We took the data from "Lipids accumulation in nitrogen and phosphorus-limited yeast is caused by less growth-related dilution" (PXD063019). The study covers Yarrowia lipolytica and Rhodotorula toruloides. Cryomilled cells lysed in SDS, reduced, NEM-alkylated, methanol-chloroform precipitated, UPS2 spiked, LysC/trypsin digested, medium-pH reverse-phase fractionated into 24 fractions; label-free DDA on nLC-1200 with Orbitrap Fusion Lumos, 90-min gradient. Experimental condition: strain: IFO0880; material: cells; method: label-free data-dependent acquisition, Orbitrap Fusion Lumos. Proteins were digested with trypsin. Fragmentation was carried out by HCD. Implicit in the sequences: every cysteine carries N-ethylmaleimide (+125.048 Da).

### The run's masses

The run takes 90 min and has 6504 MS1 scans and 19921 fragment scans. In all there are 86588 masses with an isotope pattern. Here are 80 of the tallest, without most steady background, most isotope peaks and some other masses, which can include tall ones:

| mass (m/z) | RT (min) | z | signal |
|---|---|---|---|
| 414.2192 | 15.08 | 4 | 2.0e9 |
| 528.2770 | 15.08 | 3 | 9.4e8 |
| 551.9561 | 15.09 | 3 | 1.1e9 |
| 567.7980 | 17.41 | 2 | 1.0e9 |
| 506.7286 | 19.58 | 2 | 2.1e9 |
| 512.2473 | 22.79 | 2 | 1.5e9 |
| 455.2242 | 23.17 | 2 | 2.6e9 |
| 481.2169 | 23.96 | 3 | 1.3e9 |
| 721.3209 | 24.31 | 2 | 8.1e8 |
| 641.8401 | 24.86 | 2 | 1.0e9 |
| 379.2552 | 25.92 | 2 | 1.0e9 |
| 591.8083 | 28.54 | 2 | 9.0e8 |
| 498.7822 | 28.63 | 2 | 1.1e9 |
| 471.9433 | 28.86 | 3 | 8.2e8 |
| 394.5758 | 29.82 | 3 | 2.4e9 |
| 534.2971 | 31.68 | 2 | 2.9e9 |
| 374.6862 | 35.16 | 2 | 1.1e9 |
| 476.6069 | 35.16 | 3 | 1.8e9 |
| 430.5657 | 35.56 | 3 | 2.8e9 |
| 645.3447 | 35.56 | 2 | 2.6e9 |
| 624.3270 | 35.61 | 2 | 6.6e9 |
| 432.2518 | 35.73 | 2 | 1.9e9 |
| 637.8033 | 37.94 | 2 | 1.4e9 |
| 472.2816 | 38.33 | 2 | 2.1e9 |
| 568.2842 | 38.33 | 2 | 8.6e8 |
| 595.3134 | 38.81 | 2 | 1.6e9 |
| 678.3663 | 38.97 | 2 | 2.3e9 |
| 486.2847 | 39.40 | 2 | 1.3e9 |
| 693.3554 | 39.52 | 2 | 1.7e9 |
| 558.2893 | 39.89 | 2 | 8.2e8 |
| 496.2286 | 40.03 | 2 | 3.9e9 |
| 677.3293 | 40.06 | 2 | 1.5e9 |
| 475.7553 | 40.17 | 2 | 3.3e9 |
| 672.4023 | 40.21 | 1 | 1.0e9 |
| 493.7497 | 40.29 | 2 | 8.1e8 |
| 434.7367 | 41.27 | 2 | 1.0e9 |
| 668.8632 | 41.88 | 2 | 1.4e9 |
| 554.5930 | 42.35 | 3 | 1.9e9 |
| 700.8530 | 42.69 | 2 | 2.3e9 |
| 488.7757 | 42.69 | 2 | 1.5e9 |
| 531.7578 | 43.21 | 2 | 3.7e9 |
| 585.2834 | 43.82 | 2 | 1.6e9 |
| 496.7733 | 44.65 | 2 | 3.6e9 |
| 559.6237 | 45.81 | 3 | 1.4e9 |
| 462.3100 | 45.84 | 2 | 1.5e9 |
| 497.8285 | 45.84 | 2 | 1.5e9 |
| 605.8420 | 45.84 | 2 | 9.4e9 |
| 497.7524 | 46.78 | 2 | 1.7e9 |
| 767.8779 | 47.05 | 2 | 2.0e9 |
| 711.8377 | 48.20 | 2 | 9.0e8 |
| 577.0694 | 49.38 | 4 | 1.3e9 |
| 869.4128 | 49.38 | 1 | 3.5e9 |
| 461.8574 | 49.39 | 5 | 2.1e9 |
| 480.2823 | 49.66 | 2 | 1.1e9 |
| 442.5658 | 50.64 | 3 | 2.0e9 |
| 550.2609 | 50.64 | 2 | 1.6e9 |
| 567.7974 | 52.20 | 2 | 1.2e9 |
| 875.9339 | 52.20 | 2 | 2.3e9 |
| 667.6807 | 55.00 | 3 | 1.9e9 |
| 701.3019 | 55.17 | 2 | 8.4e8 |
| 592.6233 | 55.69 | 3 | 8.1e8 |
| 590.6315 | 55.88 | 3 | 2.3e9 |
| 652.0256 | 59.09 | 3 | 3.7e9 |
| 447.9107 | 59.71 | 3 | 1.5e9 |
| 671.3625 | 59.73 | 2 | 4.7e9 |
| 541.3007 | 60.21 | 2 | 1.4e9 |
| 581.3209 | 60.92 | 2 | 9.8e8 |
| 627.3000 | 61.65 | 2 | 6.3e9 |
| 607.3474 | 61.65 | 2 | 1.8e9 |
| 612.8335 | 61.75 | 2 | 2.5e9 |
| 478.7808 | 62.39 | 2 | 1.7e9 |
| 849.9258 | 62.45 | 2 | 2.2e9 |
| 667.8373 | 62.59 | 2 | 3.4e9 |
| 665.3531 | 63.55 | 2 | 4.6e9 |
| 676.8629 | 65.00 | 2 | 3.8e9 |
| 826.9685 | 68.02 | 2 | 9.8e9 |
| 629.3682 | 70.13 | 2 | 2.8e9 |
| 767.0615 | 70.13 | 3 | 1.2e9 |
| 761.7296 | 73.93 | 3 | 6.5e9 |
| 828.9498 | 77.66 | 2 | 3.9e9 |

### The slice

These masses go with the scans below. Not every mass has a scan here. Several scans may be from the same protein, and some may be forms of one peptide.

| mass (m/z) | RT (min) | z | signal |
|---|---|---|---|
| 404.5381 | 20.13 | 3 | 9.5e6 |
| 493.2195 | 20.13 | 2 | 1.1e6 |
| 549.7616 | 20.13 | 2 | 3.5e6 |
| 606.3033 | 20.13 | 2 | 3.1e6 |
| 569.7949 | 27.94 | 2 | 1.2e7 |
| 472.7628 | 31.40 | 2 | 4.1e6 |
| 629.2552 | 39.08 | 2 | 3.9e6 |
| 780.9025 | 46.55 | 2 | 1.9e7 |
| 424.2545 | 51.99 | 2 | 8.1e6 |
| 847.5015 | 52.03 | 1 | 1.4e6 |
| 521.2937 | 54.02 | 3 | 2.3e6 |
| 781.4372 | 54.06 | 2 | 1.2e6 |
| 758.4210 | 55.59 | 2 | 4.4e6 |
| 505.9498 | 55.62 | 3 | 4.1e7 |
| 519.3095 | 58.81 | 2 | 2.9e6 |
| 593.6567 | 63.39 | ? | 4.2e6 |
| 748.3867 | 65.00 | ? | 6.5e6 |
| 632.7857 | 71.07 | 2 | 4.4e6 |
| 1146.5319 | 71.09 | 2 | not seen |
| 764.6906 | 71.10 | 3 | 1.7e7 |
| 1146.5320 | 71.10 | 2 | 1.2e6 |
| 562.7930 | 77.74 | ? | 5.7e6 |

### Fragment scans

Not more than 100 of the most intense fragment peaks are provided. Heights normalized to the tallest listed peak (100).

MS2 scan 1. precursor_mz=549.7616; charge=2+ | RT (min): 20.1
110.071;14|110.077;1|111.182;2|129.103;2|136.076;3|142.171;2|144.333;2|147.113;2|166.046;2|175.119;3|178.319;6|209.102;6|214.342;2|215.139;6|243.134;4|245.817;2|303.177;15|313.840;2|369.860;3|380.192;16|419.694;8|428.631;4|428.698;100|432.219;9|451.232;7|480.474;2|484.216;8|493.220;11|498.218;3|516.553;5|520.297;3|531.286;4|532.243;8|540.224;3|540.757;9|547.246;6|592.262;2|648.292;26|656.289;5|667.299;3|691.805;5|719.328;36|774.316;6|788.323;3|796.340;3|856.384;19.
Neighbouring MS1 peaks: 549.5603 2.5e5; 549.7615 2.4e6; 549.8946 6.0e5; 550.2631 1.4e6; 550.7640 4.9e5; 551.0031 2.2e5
Proposed peptides:
#1 LEHATDEQR [confident, 99%]
Assigned peaks:
110.071,Imm-H
175.119,y1
209.102,HA internal
215.139,a2
243.134,b2
303.177,y2
380.192,b3
419.694,y7-H2O++
428.698,y7++
432.219,y3
451.232,b4
484.216,y8-H2O++
493.220,y8++
540.757,precursor-H2O++
547.246,y4
648.292,y5
667.299,b6
719.328,y6
796.340,b7
856.384,y7

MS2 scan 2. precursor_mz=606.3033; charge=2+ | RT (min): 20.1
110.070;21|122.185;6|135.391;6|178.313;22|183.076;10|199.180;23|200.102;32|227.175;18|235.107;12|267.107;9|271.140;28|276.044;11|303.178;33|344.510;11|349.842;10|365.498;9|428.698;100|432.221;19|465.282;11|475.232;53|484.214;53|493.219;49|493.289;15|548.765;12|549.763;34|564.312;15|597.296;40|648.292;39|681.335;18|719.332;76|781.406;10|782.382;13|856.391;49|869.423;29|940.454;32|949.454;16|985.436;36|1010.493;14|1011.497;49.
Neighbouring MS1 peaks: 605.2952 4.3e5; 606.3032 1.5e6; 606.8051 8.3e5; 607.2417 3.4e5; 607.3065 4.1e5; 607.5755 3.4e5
Compared with scan 1, the neutral mass is about 113.08 Da heavier. The two peak together, so the shorter may have broken off the longer in the ion source. The peaks in common include that scan's y2, y3, y5, y6, y7, y7++ and y8++. Shifted by that mass: scan 1's b4 to 564.312 (b5 here).
Proposed peptides:
#1 LLEHATDEQR [confident, 99%]
Assigned peaks:
110.070,Imm-H
199.180,a2
227.175,b2
267.107,EH internal
303.178,y2
428.698,y7++
432.221,y3
484.214,y8-H2O++
493.219,y8++
549.763,y9++
564.312,b5
597.296,precursor-H2O++
648.292,y5
719.332,y6
856.391,y7
985.436,y8

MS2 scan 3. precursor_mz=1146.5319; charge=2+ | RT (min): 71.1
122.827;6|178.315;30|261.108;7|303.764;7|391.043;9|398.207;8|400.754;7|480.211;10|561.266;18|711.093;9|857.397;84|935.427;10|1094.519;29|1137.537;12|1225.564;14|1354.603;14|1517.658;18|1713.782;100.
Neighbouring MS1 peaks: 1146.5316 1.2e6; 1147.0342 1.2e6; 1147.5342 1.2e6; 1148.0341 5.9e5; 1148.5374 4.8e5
Proposed peptides:
#1 ATYSGVPVYEMPCHGVAVMR [probable, 90%]
Assigned peaks:
480.211,b5
561.266,b6-H2O
857.397,y14++
935.427,y16++
1094.519,y9
1137.537,precursor-H2O++
1225.564,y10
1354.603,y11
1517.658,y12
1713.782,y14

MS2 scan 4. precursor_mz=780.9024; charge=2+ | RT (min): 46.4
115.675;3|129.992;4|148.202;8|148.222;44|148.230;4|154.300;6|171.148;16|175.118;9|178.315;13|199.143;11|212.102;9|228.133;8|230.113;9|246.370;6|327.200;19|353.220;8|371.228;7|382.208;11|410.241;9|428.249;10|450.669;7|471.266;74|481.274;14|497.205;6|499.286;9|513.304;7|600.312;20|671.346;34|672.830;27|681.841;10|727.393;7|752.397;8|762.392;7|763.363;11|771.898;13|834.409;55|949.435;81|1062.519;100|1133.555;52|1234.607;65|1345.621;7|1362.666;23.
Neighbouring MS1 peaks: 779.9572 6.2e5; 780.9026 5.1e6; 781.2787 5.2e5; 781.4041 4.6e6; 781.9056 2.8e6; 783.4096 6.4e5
Proposed peptides:
#1 VVQTALDYAEPAQR [confident, 99%]
Assigned peaks:
171.148,a2
175.118,y1
199.143,b2
212.102,QT-H2O internal
228.133,VQ internal
230.113,QT internal
327.200,b3
410.241,b4-H2O
428.249,b4
471.266,y4
481.274,b5-H2O
499.286,b5
600.312,y5
671.346,y6
672.830,y12-H2O++
681.841,y12++
727.393,b7
771.898,precursor-H2O++
834.409,y7
949.435,y8
1062.519,y9
1133.555,y10
1234.607,y11
1362.666,y12

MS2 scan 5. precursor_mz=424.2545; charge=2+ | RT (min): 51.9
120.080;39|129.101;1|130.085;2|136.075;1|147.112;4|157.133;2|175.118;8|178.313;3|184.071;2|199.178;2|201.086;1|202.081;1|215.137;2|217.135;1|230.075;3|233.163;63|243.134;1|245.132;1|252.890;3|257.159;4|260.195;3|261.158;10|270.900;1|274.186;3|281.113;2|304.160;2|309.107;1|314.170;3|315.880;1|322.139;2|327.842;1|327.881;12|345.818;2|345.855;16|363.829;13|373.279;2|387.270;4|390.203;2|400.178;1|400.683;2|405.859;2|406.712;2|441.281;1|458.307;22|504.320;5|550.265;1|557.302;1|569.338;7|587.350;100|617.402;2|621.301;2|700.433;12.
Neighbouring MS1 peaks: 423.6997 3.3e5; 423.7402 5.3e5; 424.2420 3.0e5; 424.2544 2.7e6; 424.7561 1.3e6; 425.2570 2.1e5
Proposed peptides:
#1 FIEAIVR [confident, 99%]
Assigned peaks:
120.080,Imm-F
175.118,y1
201.086,EA internal
215.137,IE-CO internal
233.163,a2
243.134,IE internal
257.159,y2-NH3
261.158,b2
274.186,y2
314.170,IEA internal
387.270,y3
390.203,b3
441.281,y4-NH3
458.307,y4
569.338,y5-H2O
587.350,y5
700.433,y6

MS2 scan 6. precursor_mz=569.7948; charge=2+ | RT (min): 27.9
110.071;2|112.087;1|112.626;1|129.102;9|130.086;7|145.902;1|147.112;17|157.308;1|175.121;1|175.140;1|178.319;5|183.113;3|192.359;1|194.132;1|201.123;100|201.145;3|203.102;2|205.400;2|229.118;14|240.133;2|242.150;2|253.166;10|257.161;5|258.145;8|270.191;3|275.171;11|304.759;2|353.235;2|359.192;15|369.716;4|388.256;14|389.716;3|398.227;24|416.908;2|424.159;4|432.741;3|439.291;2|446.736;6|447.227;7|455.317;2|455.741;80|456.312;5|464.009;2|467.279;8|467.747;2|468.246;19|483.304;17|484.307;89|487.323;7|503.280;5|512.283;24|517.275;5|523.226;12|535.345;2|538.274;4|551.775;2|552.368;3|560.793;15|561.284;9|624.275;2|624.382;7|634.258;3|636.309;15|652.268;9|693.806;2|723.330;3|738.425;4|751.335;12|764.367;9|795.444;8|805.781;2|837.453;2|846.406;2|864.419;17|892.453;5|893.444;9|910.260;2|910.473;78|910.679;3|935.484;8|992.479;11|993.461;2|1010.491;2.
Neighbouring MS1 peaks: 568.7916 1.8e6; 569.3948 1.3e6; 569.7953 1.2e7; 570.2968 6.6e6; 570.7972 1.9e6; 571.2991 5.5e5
Proposed peptides:
#1 DLN(deam)GNHVIQK [confident, 99%]
Assigned peaks:
110.071,Imm-H
129.102,y1-H2O
130.086,y1-NH3
147.112,y1
201.123,a2
229.118,b2
242.150,IQ internal
257.161,y2-H2O
258.145,y2-NH3
275.171,y2
369.716,y6++
388.256,y3
389.716,y7-NH3++
398.227,y7++
424.159,N(deam)GNH internal
447.227,y8-NH3++
455.741,y8++
487.323,y4
512.283,y9++
560.793,precursor-H2O++
561.284,precursor-NH3++
624.275,a6
624.382,y5
634.258,b6-H2O
652.268,b6
738.425,y6
751.335,b7
795.444,y7
846.406,b8-H2O
864.419,b8
893.444,y8-NH3
910.473,y8
992.479,b9

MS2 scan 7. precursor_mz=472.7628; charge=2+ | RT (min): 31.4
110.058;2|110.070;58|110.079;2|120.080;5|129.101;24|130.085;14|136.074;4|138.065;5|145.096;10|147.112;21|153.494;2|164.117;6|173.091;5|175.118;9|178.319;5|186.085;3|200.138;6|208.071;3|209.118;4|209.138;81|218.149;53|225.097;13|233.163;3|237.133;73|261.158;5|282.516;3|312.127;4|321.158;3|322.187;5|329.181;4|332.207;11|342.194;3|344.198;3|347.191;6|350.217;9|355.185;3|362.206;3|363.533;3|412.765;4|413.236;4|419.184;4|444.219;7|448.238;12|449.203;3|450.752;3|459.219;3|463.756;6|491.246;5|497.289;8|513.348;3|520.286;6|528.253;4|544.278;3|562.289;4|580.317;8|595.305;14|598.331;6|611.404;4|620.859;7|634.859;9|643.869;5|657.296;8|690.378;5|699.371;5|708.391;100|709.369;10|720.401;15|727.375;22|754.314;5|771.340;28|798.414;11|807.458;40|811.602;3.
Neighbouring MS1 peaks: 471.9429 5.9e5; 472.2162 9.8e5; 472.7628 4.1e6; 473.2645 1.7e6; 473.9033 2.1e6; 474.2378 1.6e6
Proposed peptides:
#1 HVLFTEAK [confident, 99%]
Assigned peaks:
110.070,Imm-H
120.080,Imm-F
129.101,y1-H2O
130.085,y1-NH3
147.112,y1
200.138,y2-H2O
209.138,a2
218.149,y2
233.163,LF-CO internal
237.133,b2
261.158,LF internal
329.181,y3-H2O
332.207,b3-H2O
344.198,LFT-H2O internal
347.191,y3
350.217,b3
355.185,b6-H2O++
362.206,LFT internal
448.238,y4
449.203,FTEA internal
463.756,precursor-H2O++
491.246,LFTE internal
497.289,b4
580.317,b5-H2O
595.305,y5
598.331,b5
690.378,y6-H2O
708.391,y6
709.369,b6-H2O
727.375,b6
798.414,b7
807.458,y7

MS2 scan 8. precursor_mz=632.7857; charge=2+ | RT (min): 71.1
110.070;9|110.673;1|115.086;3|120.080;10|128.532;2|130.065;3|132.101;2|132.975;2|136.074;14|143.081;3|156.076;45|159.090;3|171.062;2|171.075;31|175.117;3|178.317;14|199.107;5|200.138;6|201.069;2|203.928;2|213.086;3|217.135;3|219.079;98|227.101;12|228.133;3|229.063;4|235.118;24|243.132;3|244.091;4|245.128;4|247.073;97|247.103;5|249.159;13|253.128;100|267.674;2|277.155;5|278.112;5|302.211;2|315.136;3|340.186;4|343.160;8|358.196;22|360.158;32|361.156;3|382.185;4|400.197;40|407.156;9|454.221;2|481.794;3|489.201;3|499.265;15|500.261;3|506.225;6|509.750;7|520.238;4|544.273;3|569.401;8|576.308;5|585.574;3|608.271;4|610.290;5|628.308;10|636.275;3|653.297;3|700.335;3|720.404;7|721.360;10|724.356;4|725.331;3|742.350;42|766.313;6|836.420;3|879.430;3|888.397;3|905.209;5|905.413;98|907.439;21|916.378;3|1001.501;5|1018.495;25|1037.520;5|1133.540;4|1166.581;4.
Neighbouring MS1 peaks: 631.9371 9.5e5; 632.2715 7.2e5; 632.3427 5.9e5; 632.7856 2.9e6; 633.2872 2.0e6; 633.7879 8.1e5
Proposed peptides:
#1 DMIYNEVFPH [confident, 99%]
Assigned peaks:
110.070,Imm-H
120.080,Imm-F
136.074,Imm-Y
156.076,y1
217.135,FP-CO internal
219.079,a2
229.063,b2-H2O
235.118,y2-H2O
244.091,NE internal
245.128,FP internal
247.073,b2
249.159,IY-CO internal
253.128,y2
277.155,IY internal
278.112,YN internal
343.160,NEV internal
360.158,b3
382.185,y3-H2O
400.197,y3
407.156,YNE internal
499.265,y4
506.225,YNEV internal
509.750,y8++
520.238,IYNE internal
610.290,y5-H2O
628.308,y5
742.350,y6
766.313,b6
905.413,y7
1018.495,y8

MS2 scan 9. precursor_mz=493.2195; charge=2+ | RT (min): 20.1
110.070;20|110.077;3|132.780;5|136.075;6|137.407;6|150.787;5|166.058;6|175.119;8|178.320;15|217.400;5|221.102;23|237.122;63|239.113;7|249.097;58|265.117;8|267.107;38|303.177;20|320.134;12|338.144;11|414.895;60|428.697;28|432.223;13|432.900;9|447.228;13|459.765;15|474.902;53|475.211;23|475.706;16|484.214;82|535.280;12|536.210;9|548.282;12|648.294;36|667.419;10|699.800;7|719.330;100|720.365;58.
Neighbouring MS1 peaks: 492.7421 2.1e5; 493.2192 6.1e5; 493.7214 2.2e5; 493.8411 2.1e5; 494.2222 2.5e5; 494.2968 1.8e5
Relative to scan 1, this peptide measures about 113.08 Da lighter. The two peak together, so the shorter may have broken off the longer in the ion source. The peaks in common include that scan's y1, y2, y3, y5, y6 and y7++. Moved by the same mass: scan 1's b3 to 267.107 (b2 here), b4 to 338.144 (b3 here).
Proposed peptides:
#1 EHATDEQR [confident, 99%]
Assigned peaks:
110.070,Imm-H
175.119,y1
239.113,a2
249.097,b2-H2O
265.117,y4-H2O++
267.107,b2
303.177,y2
320.134,b3-H2O
338.144,b3
428.697,y7++
432.223,y3
484.214,precursor-H2O++
536.210,b5-H2O
648.294,y5
719.330,y6

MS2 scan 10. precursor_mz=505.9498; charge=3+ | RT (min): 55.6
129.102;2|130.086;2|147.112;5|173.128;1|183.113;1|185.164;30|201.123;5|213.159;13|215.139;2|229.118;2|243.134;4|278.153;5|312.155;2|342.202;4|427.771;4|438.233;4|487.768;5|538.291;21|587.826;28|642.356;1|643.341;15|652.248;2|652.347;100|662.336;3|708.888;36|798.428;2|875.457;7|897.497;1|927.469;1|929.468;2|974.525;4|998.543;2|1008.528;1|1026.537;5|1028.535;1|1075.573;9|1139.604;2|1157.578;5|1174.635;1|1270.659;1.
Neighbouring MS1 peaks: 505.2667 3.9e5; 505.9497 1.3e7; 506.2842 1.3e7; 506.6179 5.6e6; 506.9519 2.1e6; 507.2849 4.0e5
Proposed peptides:
#1 VLEVTVGRPMGVMK [confident, 99%]
Assigned peaks:
129.102,y1-H2O
130.086,y1-NH3
147.112,y1
173.128,VT-CO internal
183.113,VT-H2O internal
185.164,a2
201.123,VT internal
213.159,b2
215.139,LE-CO internal
229.118,EV internal
243.134,LE internal
278.153,y2
342.202,b3
438.233,y8++
487.768,y9++
538.291,y10++
587.826,y11++
643.341,y12-H2O++
652.347,y12++
662.336,y6
708.888,y13++
875.457,y8
974.525,y9
1075.573,y10
1174.635,y11

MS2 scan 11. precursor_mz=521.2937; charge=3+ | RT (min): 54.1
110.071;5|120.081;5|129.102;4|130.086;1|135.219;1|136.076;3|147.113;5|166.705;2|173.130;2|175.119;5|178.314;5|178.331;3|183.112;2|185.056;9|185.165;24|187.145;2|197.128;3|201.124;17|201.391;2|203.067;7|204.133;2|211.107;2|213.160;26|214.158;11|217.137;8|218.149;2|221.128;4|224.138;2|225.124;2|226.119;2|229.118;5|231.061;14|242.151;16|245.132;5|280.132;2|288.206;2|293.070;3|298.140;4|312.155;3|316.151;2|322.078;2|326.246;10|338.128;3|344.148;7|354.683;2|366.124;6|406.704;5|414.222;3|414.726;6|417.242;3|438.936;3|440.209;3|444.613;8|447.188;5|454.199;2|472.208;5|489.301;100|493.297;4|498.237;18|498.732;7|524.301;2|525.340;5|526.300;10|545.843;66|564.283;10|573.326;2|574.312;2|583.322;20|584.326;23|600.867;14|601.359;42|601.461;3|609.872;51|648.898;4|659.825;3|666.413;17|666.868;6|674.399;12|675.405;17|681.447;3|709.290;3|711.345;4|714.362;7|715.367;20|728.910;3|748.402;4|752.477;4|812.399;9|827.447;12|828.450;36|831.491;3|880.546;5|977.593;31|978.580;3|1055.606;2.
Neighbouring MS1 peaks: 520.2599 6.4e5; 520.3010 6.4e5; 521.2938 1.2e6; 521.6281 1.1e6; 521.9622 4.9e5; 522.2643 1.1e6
Proposed peptides:
#1 DDIQLPQARPPLAK [confident, 99%]
Assigned peaks:
129.102,y1-H2O
130.086,y1-NH3
147.113,y1
201.124,y2-NH3
203.067,a2
214.158,IQ-CO internal
218.149,y2
226.119,PQ internal
229.118,DI internal
231.061,b2
242.151,IQ internal
316.151,a3
344.148,b3
444.613,y12+++
454.199,b4-H2O
472.208,b4
489.301,y9++
525.340,y5
545.843,y10++
601.359,y11-NH3++
609.872,y11++
666.413,y12++
681.447,y6
752.477,y7
880.546,y8
977.593,y9

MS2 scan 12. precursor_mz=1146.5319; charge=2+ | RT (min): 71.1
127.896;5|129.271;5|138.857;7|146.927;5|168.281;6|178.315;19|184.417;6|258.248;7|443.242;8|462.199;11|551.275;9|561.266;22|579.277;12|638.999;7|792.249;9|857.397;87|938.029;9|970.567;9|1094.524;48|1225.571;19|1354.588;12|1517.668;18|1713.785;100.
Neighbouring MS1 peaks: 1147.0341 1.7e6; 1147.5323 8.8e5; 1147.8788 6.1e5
The same precursor as scan 3 and at about the same time. Shared peaks include that scan's y9, y10, y11, y12, y14 and y14++.
Proposed peptides:
#1 ATYSGVPVYEMPCHGVAVMR [probable, 90%]
Assigned peaks:
462.199,b5-H2O
561.266,b6-H2O
579.277,b6
857.397,y14++
1094.524,y9
1225.571,y10
1354.588,y11
1517.668,y12
1713.785,y14

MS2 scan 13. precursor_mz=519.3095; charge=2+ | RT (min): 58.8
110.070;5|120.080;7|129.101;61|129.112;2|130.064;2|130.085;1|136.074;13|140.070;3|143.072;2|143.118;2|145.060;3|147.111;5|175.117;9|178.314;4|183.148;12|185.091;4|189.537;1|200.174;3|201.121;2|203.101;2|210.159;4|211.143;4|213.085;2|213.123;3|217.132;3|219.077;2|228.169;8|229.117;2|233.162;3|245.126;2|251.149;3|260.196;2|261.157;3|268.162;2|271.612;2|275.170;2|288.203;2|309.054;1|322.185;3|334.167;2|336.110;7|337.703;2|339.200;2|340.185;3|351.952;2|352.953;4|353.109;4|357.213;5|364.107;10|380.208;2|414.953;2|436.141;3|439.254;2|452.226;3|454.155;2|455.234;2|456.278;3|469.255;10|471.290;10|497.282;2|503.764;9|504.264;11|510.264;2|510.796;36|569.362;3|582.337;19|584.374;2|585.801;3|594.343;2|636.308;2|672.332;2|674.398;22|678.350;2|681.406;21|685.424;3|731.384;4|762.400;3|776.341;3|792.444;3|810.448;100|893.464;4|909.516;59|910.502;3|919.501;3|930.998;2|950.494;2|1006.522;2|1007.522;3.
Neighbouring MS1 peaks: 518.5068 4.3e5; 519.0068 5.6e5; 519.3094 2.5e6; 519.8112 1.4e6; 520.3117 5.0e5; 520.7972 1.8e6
Proposed peptides:
#1 KVEVIFFR [confident, 99%]
Assigned peaks:
120.080,Imm-F
129.112,Imm-R
175.117,y1
200.174,a2
201.121,VE-CO internal
210.159,b2-H2O
211.143,b2-NH3
228.169,b2
229.117,VE internal
233.162,IF-CO internal
261.157,IF internal
322.185,y2
339.200,b3-H2O
340.185,b3-NH3
357.213,b3
439.254,b4-NH3
452.226,y3-NH3
456.278,b4
469.255,y3
510.796,precursor-NH3++
569.362,b5
582.337,y4
681.406,y5
792.444,y6-H2O
810.448,y6
909.516,y7

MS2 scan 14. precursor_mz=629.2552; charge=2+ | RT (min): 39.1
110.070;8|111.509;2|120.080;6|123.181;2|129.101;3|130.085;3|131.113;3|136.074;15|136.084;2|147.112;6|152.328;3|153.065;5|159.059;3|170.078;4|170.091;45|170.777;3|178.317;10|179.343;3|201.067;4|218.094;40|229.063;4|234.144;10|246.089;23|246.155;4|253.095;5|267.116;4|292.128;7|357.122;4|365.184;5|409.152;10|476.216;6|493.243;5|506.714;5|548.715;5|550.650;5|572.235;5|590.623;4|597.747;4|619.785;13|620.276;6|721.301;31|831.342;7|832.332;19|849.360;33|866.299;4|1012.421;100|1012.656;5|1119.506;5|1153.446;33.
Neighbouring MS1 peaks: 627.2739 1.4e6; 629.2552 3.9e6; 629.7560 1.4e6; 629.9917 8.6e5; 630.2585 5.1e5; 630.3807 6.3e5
Proposed peptides:
#1 NMYQCQMSK [confident, 99%]
Assigned peaks:
129.101,y1-H2O
130.085,y1-NH3
136.074,Imm-Y
147.112,y1
218.094,a2
229.063,b2-NH3
234.144,y2
246.089,b2
292.128,YQ internal
357.122,QC internal
365.184,y3
409.152,b3
476.216,y4-NH3
493.243,y4
506.714,y7++
572.235,y8++
721.301,y5
831.342,y6-H2O
832.332,y6-NH3
849.360,y6
1012.421,y7

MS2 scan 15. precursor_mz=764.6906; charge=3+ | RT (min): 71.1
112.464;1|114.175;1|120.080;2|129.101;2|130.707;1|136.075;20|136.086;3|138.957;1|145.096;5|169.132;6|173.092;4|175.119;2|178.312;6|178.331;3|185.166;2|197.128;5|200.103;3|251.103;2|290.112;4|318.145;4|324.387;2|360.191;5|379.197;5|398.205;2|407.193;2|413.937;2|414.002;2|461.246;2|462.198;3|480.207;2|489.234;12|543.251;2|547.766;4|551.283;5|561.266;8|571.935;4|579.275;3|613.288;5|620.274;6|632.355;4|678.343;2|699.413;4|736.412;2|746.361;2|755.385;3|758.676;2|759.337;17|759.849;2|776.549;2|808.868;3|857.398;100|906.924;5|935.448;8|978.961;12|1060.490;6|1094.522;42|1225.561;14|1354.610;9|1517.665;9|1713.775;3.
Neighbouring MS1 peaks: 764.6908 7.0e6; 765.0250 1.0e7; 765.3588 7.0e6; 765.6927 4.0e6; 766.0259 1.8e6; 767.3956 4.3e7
Same neutral mass as scan 3, at another charge and at about the same time. Recurring here: that scan's b5, y9, y10, y11, y12, y14, y14++ and y16++.
Proposed peptides:
#1 ATYSGVPVYEMPCHGVAVMR [confident, 99%]
Assigned peaks:
136.075,Imm-Y
145.096,a2
169.132,VP-CO internal
173.092,b2
175.119,y1
197.128,VP internal
251.103,YS internal
318.145,b3-H2O
360.191,PVY internal
407.193,YSGV internal
462.198,b5-H2O
480.207,b5
489.234,PVYE internal
547.766,y9++
551.283,a6
561.266,b6-H2O
579.275,b6
613.288,y10++
620.274,PVYEM internal
632.355,y6
758.676,precursor-H2O+++
759.337,y12++
808.868,y13++
857.398,y14++
906.924,y15++
935.448,y16++
978.961,y17++
1060.490,y18++
1094.522,y9
1225.561,y10
1354.610,y11
1517.665,y12
1713.775,y14

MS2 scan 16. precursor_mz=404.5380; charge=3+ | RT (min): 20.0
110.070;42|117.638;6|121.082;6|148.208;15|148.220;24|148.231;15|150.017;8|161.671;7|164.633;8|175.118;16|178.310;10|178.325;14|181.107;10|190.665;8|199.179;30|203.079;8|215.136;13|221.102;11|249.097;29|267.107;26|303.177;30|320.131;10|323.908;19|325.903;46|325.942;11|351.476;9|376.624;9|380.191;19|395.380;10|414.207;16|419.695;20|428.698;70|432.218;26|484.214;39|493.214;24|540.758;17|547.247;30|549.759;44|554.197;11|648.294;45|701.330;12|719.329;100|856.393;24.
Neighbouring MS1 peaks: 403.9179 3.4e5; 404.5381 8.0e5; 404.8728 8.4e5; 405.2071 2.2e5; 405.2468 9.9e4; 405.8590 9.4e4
The same neutral mass as scan 2, in a different charge state and at about the same time. The peaks in common include that scan's y2, y3, y5, y6, y7, y7++, y8++ and y9++.
Proposed peptides:
#1 LLEHATDEQR [confident, 99%]
Assigned peaks:
110.070,Imm-H
175.118,y1
199.179,a2
249.097,EH-H2O internal
267.107,EH internal
303.177,y2
380.191,LEH internal
414.207,y3-H2O
419.695,y7-H2O++
428.698,y7++
432.218,y3
484.214,y8-H2O++
493.214,y8++
540.758,y9-H2O++
547.247,y4
549.759,y9++
648.294,y5
719.329,y6
856.393,y7

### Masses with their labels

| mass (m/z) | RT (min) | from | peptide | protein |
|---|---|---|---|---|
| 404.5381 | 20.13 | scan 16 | LLEHATDEQR | FGENESH: predicted gene_6.231 protein (A0A0K3CET5) |
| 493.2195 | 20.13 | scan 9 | EHATDEQR | FGENESH: predicted gene_6.231 protein (A0A0K3CET5) |
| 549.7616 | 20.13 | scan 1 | LEHATDEQR | FGENESH: predicted gene_6.231 protein (A0A0K3CET5) |
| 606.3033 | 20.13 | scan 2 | LLEHATDEQR | FGENESH: predicted gene_6.231 protein (A0A0K3CET5) |
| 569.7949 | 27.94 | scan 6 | DLN(deam)GNHVIQK | FGENESH: predicted gene_6.231 protein (A0A0K3CET5) |
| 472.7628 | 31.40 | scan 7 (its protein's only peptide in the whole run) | HVLFTEAK | FGENESH: predicted gene_2.578 protein (A0A0K3C9H0) (rests on one peptide) |
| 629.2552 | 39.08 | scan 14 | NMYQCQMSK | DNA-directed RNA polymerase subunit beta (A0A061BJQ2) |
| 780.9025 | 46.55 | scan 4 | VVQTALDYAEPAQR | FGENESH: predicted gene_6.231 protein (A0A0K3CET5) |
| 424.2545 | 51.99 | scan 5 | FIEAIVR | FGENESH: predicted gene_6.231 protein (A0A0K3CET5) |
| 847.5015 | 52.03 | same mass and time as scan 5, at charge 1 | FIEAIVR | FGENESH: predicted gene_6.231 protein (A0A0K3CET5) |
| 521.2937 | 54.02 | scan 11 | DDIQLPQARPPLAK | Proteophosphoglycan 5 (A0A0K3CCB3) |
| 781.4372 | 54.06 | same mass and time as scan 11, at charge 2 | DDIQLPQARPPLAK | Proteophosphoglycan 5 (A0A0K3CCB3) |
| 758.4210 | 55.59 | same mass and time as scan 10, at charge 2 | VLEVTVGRPMGVMK | DNA-directed RNA polymerase subunit beta (A0A061BJQ2) |
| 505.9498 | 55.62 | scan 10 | VLEVTVGRPMGVMK | DNA-directed RNA polymerase subunit beta (A0A061BJQ2) |
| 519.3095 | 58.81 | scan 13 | KVEVIFFR | Proteophosphoglycan 5 (A0A0K3CCB3) |
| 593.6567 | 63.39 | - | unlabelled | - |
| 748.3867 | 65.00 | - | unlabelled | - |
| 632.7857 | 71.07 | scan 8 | DMIYNEVFPH | FGENESH: predicted gene_6.231 protein (A0A0K3CET5) |
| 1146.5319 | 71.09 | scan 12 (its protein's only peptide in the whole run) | ATYSGVPVYEMPCHGVAVMR | RHTO0S08e00782g1_1 (A0A061B1L3) (rests on one peptide) |
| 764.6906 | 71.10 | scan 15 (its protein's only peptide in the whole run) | ATYSGVPVYEMPCHGVAVMR | RHTO0S08e00782g1_1 (A0A061B1L3) (rests on one peptide) |
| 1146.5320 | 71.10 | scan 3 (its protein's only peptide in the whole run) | ATYSGVPVYEMPCHGVAVMR | RHTO0S08e00782g1_1 (A0A061B1L3) (rests on one peptide) |
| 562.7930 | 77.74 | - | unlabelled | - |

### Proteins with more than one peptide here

- Scans 1, 2, 4, 5, 6, 8, 9 and 16: 7 peptides of FGENESH: predicted gene_6.231 protein (FGENESH: predicted gene_6.231, A0A0K3CET5). These scans cover residues 432-441, 458-467, 521-530, 611-617 and 673-686 of its 858 residues.
- Scans 10 and 14: 2 peptides of DNA-directed RNA polymerase subunit beta (RHTO0S_14e01024g, A0A061BJQ2). These scans cover residues 118-131 and 729-737 of its 1235 residues.
- Scans 11 and 13: 2 peptides of Proteophosphoglycan 5 (FGENESH: predicted gene_3.574, A0A0K3CCB3). These scans cover residues 322-335 and 835-842 of its 845 residues.